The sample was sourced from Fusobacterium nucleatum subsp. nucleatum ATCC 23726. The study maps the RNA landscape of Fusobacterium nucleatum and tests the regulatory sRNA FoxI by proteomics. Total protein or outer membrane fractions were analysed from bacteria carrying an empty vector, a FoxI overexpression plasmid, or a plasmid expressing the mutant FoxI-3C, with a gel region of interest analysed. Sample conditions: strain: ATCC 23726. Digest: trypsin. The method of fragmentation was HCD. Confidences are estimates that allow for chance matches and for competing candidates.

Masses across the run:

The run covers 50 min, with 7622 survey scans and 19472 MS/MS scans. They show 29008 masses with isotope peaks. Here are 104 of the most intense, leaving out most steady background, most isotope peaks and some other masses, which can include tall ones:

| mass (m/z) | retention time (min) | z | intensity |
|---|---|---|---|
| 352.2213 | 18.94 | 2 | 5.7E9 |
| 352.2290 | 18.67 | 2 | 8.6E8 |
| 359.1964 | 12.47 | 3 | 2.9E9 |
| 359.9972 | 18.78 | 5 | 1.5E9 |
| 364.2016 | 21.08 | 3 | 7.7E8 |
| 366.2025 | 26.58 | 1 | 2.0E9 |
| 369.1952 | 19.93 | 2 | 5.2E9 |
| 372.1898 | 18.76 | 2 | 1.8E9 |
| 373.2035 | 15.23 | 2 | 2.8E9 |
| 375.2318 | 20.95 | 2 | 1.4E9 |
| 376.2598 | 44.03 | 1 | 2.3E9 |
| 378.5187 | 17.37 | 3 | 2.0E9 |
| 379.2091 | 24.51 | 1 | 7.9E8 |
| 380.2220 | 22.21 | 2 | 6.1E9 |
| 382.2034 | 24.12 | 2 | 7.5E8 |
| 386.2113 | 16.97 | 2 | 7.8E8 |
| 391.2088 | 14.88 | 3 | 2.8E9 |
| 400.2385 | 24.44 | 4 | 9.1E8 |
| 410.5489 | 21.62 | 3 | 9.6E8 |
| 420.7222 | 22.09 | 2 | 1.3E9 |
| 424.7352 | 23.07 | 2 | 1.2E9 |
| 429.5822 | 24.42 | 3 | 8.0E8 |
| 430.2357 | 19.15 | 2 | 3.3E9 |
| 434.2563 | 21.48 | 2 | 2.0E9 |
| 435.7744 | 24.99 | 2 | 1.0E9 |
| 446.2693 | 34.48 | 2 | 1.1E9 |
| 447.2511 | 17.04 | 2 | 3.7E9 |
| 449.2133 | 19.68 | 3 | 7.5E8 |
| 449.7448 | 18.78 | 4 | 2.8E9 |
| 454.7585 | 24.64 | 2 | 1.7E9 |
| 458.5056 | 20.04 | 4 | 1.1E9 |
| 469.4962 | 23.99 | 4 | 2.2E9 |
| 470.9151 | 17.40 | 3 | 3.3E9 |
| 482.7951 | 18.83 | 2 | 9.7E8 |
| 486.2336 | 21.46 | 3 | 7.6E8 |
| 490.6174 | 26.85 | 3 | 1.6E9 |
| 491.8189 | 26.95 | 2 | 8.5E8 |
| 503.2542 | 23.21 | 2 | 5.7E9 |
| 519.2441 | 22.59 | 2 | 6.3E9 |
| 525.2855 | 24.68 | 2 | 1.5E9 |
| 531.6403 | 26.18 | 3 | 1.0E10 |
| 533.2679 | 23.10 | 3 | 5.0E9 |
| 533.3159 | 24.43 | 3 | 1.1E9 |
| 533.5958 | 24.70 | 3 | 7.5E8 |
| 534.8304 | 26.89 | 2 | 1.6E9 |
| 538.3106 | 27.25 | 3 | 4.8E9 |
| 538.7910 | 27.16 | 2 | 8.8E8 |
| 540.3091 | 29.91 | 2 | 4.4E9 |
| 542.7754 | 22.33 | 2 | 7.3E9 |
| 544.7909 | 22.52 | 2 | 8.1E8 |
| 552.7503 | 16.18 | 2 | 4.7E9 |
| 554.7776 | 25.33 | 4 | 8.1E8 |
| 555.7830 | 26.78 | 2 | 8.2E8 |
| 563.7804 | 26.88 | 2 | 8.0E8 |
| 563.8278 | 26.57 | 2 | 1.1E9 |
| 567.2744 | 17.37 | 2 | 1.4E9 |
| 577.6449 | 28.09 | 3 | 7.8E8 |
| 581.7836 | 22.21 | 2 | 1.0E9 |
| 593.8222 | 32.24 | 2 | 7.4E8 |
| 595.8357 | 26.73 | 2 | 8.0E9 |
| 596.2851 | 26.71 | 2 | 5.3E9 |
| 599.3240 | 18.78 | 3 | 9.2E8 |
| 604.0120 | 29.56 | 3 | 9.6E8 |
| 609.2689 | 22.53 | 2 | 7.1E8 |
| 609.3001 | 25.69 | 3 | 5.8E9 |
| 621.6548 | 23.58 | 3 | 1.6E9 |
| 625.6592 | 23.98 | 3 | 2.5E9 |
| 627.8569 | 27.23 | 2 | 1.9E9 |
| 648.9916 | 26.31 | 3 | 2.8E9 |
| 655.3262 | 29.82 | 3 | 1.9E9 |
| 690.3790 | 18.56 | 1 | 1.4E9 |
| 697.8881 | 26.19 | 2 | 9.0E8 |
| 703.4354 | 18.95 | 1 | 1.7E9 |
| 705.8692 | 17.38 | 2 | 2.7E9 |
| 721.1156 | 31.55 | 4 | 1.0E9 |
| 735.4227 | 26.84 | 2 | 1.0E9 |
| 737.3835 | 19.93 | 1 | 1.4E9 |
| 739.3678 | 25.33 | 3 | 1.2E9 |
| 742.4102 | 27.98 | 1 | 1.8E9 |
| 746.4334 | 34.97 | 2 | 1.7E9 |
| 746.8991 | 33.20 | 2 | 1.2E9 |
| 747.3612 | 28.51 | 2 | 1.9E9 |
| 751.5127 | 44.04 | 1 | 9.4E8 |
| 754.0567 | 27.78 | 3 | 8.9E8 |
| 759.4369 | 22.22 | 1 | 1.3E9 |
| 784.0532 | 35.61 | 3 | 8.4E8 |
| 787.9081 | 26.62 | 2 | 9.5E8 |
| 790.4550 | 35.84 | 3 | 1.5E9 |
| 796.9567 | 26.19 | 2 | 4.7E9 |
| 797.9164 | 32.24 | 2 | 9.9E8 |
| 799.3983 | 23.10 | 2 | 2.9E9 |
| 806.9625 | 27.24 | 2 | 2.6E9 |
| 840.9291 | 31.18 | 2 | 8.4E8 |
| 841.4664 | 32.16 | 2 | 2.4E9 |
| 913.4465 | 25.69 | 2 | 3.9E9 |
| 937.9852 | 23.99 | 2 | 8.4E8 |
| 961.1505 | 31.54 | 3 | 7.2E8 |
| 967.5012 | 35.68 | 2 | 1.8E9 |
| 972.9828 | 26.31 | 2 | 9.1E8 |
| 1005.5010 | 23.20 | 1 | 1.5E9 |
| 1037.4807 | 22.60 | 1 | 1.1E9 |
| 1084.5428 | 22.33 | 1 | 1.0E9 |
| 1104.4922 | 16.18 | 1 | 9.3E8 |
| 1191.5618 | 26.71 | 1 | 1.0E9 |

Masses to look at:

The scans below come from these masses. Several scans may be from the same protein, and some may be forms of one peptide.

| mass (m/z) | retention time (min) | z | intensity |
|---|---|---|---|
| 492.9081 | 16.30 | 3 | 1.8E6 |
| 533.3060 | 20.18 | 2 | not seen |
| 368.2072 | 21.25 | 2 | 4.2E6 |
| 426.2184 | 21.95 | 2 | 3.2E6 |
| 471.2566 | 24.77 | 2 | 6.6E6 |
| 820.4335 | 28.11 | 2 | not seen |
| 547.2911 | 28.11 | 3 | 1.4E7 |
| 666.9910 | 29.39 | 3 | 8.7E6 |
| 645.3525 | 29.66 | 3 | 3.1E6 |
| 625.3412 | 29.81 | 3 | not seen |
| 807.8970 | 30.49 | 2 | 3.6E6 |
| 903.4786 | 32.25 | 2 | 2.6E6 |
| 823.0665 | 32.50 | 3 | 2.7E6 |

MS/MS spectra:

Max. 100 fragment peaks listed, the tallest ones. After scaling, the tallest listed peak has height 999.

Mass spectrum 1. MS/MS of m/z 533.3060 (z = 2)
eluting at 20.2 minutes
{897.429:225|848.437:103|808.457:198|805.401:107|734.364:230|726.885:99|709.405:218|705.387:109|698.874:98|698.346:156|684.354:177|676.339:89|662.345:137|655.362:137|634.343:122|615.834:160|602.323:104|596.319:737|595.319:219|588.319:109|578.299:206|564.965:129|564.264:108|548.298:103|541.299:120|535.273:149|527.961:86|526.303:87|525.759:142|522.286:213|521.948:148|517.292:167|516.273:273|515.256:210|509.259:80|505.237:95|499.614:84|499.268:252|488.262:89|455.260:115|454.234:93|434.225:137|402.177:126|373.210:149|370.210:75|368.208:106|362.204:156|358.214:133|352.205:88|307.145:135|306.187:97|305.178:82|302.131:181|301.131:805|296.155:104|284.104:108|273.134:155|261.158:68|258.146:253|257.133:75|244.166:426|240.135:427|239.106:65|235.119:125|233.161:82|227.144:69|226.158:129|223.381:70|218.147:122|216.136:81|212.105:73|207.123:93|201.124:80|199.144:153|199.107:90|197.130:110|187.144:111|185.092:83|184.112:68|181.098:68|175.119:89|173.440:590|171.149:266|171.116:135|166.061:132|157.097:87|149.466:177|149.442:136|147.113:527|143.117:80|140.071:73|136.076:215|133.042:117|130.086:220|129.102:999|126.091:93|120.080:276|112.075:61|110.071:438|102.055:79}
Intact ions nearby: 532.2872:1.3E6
Leading candidate: GTVVLPHGTGK
P(correct): 98%
Peak assignments:
110.07 → imm. H
129.10 → y1-H2O
130.09 → y1-NH3
147.11 → y1
240.14 → b3-H2O
258.15 → b3
305.18 → y3
362.20 → y4
499.27 → y5
578.30 → y6-H2O
596.32 → y6
709.41 → y7
808.46 → y8

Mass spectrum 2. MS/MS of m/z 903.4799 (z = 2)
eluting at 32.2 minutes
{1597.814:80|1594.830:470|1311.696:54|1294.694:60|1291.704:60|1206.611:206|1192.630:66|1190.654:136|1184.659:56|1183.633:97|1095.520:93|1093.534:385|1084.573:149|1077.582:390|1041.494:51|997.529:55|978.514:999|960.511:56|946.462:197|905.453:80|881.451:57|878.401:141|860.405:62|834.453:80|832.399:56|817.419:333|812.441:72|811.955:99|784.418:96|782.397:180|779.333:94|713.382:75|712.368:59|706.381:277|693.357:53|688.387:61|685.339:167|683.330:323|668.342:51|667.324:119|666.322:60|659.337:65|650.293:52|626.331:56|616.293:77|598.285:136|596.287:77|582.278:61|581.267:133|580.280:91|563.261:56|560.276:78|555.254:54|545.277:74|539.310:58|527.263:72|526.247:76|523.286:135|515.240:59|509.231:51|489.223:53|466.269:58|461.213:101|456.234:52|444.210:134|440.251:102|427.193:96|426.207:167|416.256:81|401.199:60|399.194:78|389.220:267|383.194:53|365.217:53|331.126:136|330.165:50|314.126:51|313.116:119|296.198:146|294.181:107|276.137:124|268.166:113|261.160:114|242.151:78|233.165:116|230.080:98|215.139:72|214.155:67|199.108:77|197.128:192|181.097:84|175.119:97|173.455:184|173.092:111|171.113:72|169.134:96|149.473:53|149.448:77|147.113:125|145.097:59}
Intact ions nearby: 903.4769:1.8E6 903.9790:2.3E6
Leading candidate: ATIDNTIVPVVC(cam)GTAFK
P(correct): 99%
Peak assignments:
145.10 → a2
147.11 → y1
173.09 → b2
268.17 → b3-H2O
294.18 → y2
296.20 → int(VPV)
313.12 → int(DNT-H2O)
330.17 → int(TID)
331.13 → int(DNT)
365.22 → y3
383.19 → b4-H2O
401.20 → b4
444.21 → int(TIDN)
466.27 → y4
515.24 → b5
523.29 → y5
598.29 → b6-H2O
616.29 → b6
782.40 → y7
817.42 → y15²⁺
881.45 → y8
960.51 → y9-H2O
978.51 → y9
1077.58 → y10
1190.65 → y11
1291.70 → y12

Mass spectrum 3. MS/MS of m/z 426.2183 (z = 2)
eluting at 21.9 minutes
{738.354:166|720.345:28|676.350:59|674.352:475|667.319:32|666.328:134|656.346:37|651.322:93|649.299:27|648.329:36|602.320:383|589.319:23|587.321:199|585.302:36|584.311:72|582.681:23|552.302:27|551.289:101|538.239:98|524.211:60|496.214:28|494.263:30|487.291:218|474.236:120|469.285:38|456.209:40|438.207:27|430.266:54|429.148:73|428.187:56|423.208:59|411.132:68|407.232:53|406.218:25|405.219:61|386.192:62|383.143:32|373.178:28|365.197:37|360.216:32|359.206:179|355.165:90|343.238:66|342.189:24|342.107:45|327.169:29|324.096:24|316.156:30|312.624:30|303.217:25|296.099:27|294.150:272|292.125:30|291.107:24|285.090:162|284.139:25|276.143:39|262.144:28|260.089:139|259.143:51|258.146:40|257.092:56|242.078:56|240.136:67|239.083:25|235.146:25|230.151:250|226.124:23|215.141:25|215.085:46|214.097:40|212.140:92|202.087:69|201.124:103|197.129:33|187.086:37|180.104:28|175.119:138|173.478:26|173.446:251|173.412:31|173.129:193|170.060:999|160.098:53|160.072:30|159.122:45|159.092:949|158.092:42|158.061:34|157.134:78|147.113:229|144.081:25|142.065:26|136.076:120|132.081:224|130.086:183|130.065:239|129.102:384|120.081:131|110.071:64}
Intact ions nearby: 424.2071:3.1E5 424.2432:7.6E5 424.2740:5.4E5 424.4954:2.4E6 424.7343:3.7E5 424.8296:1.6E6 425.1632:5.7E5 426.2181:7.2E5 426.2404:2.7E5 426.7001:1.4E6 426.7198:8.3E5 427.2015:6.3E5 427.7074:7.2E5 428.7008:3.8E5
Leading candidate: ISLDM(ox)TR
P(correct): 90%
Peak assignments:
158.09 → y1-NH3
173.13 → a2
175.12 → y1
201.12 → b2
259.14 → y2-NH3
359.21 → y3-CH4SO
423.21 → y3
474.24 → y4-CH4SO
538.24 → y4
587.32 → y5-CH4SO
651.32 → y5
674.35 → y6-CH4SO
720.35 → y6-H2O
738.35 → y6

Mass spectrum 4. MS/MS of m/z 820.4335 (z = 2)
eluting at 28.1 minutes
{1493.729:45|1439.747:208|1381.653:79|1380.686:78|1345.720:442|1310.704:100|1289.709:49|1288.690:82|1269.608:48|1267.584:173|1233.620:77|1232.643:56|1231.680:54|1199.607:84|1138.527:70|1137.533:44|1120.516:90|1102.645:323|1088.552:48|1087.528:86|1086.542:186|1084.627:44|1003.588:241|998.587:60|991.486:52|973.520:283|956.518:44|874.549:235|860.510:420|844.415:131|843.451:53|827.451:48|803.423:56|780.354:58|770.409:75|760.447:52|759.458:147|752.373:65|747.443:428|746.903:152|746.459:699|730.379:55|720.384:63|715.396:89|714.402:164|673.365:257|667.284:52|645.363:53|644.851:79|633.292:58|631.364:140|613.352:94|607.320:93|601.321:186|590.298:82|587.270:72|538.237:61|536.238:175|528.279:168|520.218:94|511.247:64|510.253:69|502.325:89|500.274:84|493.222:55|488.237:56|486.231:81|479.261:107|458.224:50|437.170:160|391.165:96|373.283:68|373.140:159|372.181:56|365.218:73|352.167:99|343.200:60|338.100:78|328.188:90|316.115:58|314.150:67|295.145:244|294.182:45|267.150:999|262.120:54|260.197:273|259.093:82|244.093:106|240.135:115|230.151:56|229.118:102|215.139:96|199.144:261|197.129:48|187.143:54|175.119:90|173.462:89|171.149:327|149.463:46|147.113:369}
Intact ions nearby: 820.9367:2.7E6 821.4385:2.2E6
Leading candidate: FFGGEEITKEEIIK
P(correct): 99%
Peak assignments:
147.11 → y1
244.09 → int(GGE)
260.20 → y2
262.12 → int(FGG)
267.15 → a2
295.15 → b2
316.12 → int(GEE)
352.17 → b3
373.28 → y3
488.24 → int(TKEE)
500.27 → int(KEEI)
502.33 → y4
520.22 → b5-H2O
538.24 → b5
613.35 → y5-H2O
631.36 → y5
644.85 → y11²⁺
667.28 → b6
673.37 → y12²⁺
746.90 → y13²⁺
759.46 → y6
780.35 → b7
860.51 → y7
991.49 → b9-H2O
1084.63 → y9-H2O
1102.65 → y9
1120.52 → b10-H2O
1138.53 → b10
1231.68 → y10
1267.58 → b11
1288.69 → y11
1345.72 → y12
1380.69 → b12
1493.73 → b13

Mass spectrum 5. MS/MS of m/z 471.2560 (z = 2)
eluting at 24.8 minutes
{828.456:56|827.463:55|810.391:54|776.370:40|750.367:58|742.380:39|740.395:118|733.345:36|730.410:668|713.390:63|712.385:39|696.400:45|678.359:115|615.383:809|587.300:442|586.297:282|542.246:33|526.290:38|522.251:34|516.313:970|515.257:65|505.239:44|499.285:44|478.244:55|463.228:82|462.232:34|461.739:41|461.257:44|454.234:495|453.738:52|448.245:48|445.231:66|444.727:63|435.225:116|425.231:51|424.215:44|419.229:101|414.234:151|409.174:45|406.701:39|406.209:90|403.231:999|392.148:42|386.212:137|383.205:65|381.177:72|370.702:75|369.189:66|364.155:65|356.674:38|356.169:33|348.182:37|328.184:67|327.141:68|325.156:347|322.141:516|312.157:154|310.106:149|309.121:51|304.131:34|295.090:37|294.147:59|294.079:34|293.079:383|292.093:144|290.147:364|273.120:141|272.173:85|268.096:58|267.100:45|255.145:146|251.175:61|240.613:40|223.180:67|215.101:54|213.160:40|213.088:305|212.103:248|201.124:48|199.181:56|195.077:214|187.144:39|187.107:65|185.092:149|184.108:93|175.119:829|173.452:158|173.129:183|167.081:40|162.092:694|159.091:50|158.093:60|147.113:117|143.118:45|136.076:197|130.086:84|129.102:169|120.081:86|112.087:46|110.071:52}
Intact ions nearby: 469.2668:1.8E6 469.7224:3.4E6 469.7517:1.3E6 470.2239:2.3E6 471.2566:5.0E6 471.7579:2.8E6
Leading candidate: NPDVLIDR
P(correct): 99%
Peak assignments:
112.09 → imm. R-NH3
158.09 → y1-NH3
175.12 → y1
184.11 → a2
185.09 → int(PD-CO)
187.11 → int(DV-CO)
195.08 → b2-NH3
212.10 → b2
213.09 → int(PD)
213.16 → int(VL)
215.10 → int(DV)
273.12 → y2-NH3
290.15 → y2
309.12 → b3-H2O
310.11 → b3-NH3
312.16 → int(PDV)
328.18 → int(DVL)
403.23 → y3
409.17 → b4-NH3
414.23 → y7²⁺
499.29 → y4-NH3
516.31 → y4
522.25 → b5-NH3
615.38 → y5
713.39 → y6-NH3
730.41 → y6
750.37 → b7-NH3
827.46 → y7

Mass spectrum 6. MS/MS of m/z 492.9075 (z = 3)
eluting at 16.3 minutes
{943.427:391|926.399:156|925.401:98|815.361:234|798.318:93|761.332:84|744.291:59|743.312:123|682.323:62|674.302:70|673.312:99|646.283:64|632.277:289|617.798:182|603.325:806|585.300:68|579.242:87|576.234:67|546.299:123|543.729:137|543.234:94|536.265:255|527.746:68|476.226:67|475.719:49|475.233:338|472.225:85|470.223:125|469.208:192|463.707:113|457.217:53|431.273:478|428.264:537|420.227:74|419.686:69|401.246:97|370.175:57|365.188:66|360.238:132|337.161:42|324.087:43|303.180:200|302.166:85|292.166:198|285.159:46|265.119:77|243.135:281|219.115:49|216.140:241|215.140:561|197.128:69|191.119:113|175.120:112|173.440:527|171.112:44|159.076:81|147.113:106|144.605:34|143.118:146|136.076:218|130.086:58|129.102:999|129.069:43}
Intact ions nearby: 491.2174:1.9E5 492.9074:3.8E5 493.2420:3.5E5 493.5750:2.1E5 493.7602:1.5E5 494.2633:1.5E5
Leading candidate: unidentified

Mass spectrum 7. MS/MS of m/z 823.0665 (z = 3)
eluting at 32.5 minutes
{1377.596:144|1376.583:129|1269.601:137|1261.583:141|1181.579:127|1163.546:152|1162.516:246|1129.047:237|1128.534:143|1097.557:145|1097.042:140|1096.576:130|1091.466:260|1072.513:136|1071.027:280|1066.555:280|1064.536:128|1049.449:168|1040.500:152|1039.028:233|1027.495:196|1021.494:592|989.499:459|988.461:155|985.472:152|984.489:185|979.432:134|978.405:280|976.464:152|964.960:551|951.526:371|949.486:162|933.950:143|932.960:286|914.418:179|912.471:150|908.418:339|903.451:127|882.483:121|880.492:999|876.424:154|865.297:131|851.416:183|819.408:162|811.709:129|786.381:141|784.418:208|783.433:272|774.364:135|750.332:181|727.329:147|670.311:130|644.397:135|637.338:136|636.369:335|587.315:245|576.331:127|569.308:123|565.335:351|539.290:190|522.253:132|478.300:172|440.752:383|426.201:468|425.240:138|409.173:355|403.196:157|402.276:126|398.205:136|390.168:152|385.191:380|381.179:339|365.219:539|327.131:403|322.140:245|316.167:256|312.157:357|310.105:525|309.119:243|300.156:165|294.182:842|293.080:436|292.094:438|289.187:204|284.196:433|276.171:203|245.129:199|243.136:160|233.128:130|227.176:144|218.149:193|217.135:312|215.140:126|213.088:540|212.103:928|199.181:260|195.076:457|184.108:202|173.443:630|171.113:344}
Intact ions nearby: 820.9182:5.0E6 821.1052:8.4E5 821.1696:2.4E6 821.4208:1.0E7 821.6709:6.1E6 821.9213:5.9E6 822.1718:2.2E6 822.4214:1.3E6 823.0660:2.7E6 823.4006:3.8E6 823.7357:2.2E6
Leading candidate: NPDVLIDREM(ox)SDDAPFASLAFK
P(correct): 99%
Peak assignments:
184.11 → a2
195.08 → b2-NH3
199.18 → int(LI-CO)
212.10 → b2
213.09 → int(PD)
217.14 → int(PF-CO)
227.18 → int(LI)
245.13 → int(PF)
276.17 → y2-H2O
294.18 → y2
309.12 → b3-H2O
310.11 → b3-NH3
312.16 → int(PDV)
316.17 → int(APF)
327.13 → b3
365.22 → y3
398.21 → a4
403.20 → int(PFAS)
409.17 → b4-NH3
425.24 → int(PDVL)
426.20 → b4
440.75 → y8²⁺
478.30 → y4
522.25 → b5-NH3
539.29 → b5
565.34 → y5
587.32 → int(PFASLA)
636.37 → y6
750.33 → b13-NH3²⁺
783.43 → y7
880.49 → y8
908.42 → y16²⁺
932.96 → y17-CH4SO²⁺
951.53 → y9
964.96 → y17²⁺
989.50 → y18-CH4SO²⁺
1021.49 → y18²⁺
1039.03 → y19-CH4SO²⁺
1066.56 → y10
1071.03 → y19²⁺
1128.53 → y20²⁺
1181.58 → y11
1269.60 → b11-NH3

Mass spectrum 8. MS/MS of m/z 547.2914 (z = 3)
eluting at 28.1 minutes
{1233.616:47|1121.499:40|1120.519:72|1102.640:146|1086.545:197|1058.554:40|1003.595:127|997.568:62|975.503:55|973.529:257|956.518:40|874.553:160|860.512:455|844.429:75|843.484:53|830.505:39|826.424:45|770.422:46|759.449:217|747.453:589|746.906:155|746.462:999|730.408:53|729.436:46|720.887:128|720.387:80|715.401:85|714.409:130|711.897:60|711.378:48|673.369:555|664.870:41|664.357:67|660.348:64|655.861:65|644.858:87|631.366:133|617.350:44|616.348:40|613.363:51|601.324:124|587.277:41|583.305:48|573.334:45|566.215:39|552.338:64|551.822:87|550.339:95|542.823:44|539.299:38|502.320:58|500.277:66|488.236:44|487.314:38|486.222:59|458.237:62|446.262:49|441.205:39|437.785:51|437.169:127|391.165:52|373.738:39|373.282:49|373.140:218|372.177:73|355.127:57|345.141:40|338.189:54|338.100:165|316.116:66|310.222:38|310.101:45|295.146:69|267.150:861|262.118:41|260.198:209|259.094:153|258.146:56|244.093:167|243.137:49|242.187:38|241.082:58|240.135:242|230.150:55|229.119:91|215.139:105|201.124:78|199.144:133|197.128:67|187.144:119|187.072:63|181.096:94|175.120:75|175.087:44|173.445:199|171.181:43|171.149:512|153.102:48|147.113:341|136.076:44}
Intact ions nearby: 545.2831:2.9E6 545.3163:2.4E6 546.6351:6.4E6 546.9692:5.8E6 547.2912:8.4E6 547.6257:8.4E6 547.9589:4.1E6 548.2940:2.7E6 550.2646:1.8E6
Same neutral mass as scan 4, at another charge and at about the same time. Shared peaks include that scan's y4, y5, y6, y7, y9, y11²⁺, y12²⁺ and y13²⁺.
Leading candidate: FFGGEEITKEEIIK
P(correct): 99%
Peak assignments:
147.11 → y1
187.14 → y3²⁺
242.19 → y2-H2O
244.09 → int(GGE)
260.20 → y2
262.12 → int(FGG)
267.15 → a2
295.15 → b2
316.12 → int(GEE)
372.18 → int(EEI)
373.14 → int(GGEE)
373.28 → y3
391.17 → int(FGGE)
488.24 → int(TKEE)
500.28 → int(KEEI)
502.32 → y4
542.82 → y9-H2O²⁺
551.82 → y9²⁺
613.36 → y5-H2O
616.35 → y10²⁺
631.37 → y5
644.86 → y11²⁺
664.36 → y12-H2O²⁺
673.37 → y12²⁺
746.91 → y13²⁺
759.45 → y6
843.48 → y7-NH3
860.51 → y7
1102.64 → y9
1120.52 → b10-H2O
1121.50 → b10-NH3

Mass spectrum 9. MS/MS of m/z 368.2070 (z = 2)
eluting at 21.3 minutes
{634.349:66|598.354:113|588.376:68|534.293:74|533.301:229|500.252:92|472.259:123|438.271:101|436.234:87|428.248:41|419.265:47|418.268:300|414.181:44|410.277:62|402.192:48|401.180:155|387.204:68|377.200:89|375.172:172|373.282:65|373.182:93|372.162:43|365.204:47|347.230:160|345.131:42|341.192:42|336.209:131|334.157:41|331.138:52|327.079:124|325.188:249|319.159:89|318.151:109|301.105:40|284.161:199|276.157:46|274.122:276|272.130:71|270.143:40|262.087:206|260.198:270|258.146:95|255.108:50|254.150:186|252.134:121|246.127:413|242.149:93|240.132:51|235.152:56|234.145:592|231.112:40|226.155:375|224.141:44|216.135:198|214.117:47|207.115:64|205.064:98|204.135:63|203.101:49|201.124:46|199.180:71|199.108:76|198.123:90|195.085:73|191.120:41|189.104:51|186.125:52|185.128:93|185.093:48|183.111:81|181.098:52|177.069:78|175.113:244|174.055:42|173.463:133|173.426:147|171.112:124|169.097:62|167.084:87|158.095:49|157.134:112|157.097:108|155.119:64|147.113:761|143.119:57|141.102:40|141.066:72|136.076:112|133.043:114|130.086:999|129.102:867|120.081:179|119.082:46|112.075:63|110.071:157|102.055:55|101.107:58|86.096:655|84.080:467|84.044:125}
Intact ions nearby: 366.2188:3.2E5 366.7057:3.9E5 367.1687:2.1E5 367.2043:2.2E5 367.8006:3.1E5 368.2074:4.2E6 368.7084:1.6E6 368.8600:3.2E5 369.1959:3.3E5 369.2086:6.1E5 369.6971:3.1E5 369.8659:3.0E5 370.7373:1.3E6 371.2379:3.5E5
Leading candidate: M(ox)GIALSK
P(correct): 99%
Peak assignments:
84.08 → imm. K-NH3
86.10 → imm. L/I
101.11 → imm. K
129.10 → y1-H2O
130.09 → y1-NH3
141.07 → b2-CH4SO
147.11 → y1
177.07 → a2
201.12 → y4-NH3²⁺
205.06 → b2
216.14 → y2-H2O
234.15 → y2
242.15 → int(GIA)
254.15 → b3-CH4SO
318.15 → b3
325.19 → b4-CH4SO
336.21 → parent-CH4SO²⁺
347.23 → y3
418.27 → y4
438.27 → b5-CH4SO
588.38 → y6

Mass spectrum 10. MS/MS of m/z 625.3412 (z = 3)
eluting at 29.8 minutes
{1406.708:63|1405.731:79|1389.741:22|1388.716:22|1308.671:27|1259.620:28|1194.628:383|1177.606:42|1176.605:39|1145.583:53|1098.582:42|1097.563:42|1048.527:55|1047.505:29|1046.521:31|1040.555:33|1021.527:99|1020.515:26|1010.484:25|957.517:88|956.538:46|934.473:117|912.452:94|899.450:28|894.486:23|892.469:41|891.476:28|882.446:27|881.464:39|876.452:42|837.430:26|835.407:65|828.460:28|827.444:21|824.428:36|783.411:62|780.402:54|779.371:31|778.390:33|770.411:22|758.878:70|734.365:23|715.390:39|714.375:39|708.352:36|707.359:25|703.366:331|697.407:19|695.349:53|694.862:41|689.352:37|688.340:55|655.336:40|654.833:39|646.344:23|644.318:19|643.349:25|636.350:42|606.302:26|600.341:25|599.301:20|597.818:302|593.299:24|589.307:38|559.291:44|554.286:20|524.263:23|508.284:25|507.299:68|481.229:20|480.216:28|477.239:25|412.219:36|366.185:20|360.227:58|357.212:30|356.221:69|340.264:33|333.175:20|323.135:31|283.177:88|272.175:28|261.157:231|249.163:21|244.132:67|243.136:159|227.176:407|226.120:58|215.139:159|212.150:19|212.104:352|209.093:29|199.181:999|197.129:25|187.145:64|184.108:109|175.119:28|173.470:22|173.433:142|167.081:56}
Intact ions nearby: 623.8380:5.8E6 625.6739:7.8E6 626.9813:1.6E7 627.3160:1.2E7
Leading candidate: IILEPNPGKEFEFVNK
P(correct): 99%
Peak assignments:
184.11 → int(PN-CO)
199.18 → a2
212.10 → int(PN)
215.14 → int(LE-CO)
227.18 → b2
243.14 → int(LE)
244.13 → y2-NH3
261.16 → y2
283.18 → int(PGK)
340.26 → b3
360.23 → y3
507.30 → y4
559.29 → int(PGKEF)
589.31 → y10-NH3²⁺
597.82 → y10²⁺
636.35 → y5
654.83 → y11²⁺
655.34 → y11²⁺ iso1
688.34 → int(PGKEFE)
694.86 → y12-NH3²⁺
703.37 → y12²⁺
758.88 → y13-H2O²⁺
783.41 → y6
824.43 → y14²⁺
912.45 → y7
1040.56 → y8
1097.56 → y9
1176.61 → y10-H2O
1177.61 → y10-NH3
1194.63 → y10
1308.67 → y11
1388.72 → y12-NH3
1405.73 → y12
Another precursor seems to contribute: LIELANLM(ox)ADK/2 at m/z 623.84, with b3 356.22, y4 480.22, y5 593.30, y9 1020.52

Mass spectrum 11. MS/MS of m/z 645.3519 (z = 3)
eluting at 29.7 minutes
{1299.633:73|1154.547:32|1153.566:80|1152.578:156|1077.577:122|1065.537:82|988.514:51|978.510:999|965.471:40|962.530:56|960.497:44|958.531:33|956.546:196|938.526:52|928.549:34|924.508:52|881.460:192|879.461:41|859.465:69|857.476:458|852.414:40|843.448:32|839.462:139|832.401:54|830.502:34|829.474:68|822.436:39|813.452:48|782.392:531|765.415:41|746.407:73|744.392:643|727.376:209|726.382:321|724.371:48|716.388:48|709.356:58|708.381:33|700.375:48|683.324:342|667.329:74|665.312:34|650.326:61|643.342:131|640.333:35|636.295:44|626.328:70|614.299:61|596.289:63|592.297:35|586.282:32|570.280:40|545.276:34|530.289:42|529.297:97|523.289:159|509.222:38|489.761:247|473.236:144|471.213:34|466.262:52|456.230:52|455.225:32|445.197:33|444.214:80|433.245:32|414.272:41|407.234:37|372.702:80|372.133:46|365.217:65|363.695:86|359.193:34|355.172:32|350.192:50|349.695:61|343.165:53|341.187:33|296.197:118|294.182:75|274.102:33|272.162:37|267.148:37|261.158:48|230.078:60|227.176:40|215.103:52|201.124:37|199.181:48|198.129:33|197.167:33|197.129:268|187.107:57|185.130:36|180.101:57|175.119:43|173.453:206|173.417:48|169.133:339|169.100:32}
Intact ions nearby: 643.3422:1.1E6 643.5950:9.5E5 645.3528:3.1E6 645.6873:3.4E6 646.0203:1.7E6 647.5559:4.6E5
Compared with scan 2, this peptide measures about 128.09 Da heavier. Shared peaks include scan 2's y2, y3, y4, y5, y7, y8, y9 and y10. Moved by the same mass: scan 2's b4 to 529.30 (b5 here), b5 to 643.34 (b6 here), b6 to 744.39 (b7 here).
Leading candidate: KATIDNTIVPVVC(cam)GTAFK
P(correct): 99%
Peak assignments:
169.13 → int(VP-CO)
197.13 → int(VP)
198.13 → int(VP) iso1
230.08 → int(DN)
294.18 → y2
296.20 → int(VPV)
343.17 → int(IDN)
363.70 → b7-H2O²⁺
365.22 → y3
372.70 → b7²⁺
414.27 → b4
444.21 → int(TIDN)
456.23 → int(PVVC(cam))
466.26 → y4
489.76 → y9²⁺
523.29 → y5
529.30 → b5
530.29 → y10-H2O²⁺
614.30 → int(PVVC(cam)GT)
643.34 → b6
665.31 → y6-H2O
683.32 → y6
726.38 → b7-H2O
744.39 → b7
782.39 → y7
839.46 → b8-H2O
857.48 → b8
881.46 → y8
928.55 → a9
938.53 → b9-H2O
956.55 → b9
960.50 → y9-H2O
978.51 → y9
1077.58 → y10

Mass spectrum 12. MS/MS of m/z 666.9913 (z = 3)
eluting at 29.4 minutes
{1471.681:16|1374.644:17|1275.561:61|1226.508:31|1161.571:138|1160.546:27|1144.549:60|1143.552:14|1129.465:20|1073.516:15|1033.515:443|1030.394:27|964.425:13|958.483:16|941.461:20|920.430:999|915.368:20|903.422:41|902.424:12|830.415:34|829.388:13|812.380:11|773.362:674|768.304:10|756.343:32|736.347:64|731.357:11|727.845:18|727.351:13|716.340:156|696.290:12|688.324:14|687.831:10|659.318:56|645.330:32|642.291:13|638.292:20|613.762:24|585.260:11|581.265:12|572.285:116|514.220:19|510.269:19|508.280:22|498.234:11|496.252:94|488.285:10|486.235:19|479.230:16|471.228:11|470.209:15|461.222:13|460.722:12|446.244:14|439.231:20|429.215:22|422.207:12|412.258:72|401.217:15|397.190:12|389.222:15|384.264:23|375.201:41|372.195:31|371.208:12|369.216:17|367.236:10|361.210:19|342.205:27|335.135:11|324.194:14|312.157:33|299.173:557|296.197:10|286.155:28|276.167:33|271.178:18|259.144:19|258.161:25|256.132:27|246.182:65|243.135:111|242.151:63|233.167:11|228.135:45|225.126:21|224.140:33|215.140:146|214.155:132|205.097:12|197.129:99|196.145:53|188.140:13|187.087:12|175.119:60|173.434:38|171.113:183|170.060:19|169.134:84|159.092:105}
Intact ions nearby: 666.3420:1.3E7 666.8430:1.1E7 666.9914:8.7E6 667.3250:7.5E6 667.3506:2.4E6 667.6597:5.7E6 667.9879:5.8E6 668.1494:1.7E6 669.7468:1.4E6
Leading candidate: EIVWPVDSDQGQHFDVK
P(correct): 99%
Peak assignments:
159.09 → imm. W
215.14 → a2
225.13 → b2-H2O
243.14 → b2
246.18 → y2
324.19 → b3-H2O
342.21 → b3
361.21 → y3
471.23 → y8-NH3²⁺
508.28 → y4
510.27 → b4-H2O
638.29 → y11²⁺
645.33 → y5
687.83 → y12²⁺
727.35 → y13-H2O²⁺
727.85 → y13-NH3²⁺
736.35 → y13²⁺
829.39 → y14²⁺
830.42 → y7
941.46 → y8-NH3
958.48 → y8
1073.52 → y9
1160.55 → y10
1275.56 → y11
1374.64 → y12
1471.68 → y13
Another precursor seems to contribute: AVQIFGGYGYTR/2 at m/z 666.34, with b2 171.11, y1 175.12, y2 276.17, b3 299.17, b4 412.26, y3 439.23, y4 496.25, y5 659.32, y6 716.34, y7 773.36, y8 920.43, y9 1033.52, y10 1161.57

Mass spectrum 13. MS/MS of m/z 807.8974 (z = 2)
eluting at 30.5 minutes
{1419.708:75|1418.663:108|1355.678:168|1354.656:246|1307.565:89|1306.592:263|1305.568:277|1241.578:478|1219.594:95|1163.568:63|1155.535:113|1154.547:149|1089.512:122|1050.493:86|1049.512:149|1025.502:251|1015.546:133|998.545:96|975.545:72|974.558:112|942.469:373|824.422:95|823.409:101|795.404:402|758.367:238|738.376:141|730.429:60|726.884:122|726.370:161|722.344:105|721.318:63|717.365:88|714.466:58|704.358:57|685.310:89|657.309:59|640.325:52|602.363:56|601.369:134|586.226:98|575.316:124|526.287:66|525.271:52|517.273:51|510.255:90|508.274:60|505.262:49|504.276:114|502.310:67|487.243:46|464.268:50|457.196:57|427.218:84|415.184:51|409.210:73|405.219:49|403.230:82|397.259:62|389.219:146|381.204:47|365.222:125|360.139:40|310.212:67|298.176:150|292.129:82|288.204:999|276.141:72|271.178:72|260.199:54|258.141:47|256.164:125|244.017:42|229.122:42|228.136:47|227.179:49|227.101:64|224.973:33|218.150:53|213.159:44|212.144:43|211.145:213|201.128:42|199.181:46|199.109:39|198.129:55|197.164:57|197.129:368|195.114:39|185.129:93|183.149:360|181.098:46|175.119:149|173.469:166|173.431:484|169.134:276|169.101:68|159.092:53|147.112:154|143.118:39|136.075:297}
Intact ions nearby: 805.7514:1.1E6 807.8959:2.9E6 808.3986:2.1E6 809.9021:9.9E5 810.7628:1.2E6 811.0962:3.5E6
Leading candidate: VPLSEM(ox)FGYATDLR
P(correct): 99%
Peak assignments:
136.08 → imm. Y
169.13 → a2
175.12 → y1
197.13 → b2
271.18 → y2-NH3
288.20 → y2
292.13 → int(GYA)
298.18 → int(PLS)
310.21 → b3
403.23 → y3
427.22 → int(PLSE)
487.24 → y4-NH3
504.28 → y4
508.27 → b5-H2O
526.29 → b5
575.32 → y5
721.32 → int(PLSEM(ox)F)
738.38 → y6
758.37 → y13²⁺
795.40 → y7
942.47 → y8
1025.50 → y9-CH4SO
1089.51 → y9
1154.55 → y10-CH4SO
1241.58 → y11-CH4SO
1305.57 → y11
1354.66 → y12-CH4SO
1418.66 → y12

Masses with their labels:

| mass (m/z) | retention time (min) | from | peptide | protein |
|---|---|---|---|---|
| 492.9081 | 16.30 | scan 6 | unknown | - |
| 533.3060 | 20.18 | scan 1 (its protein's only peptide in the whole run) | GTVVLPHGTGK | rplA (rests on one peptide) |
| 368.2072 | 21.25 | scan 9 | M(ox)GIALSK | fusA |
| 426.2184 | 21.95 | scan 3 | ISLDM(ox)TR | fusA |
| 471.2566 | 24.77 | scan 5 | NPDVLIDR | fusA |
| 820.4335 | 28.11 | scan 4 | FFGGEEITKEEIIK | fusA |
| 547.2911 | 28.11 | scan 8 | FFGGEEITKEEIIK | fusA |
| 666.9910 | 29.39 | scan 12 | EIVWPVDSDQGQHFDVK | fusA |
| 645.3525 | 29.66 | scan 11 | KATIDNTIVPVVC(cam)GTAFK | fusA |
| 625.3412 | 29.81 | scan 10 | IILEPNPGKEFEFVNK | fusA |
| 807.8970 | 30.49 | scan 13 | VPLSEM(ox)FGYATDLR | fusA |
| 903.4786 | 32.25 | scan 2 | ATIDNTIVPVVC(cam)GTAFK | fusA |
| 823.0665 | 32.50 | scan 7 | NPDVLIDREM(ox)SDDAPFASLAFK | a variant or close relative of fusA |

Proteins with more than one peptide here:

- Scans 2, 3, 4, 5, 7, 8, 9, 10, 11, 12 and 13: 10 peptides of Elongation factor G (fusA, Q8R602) or of its close relatives.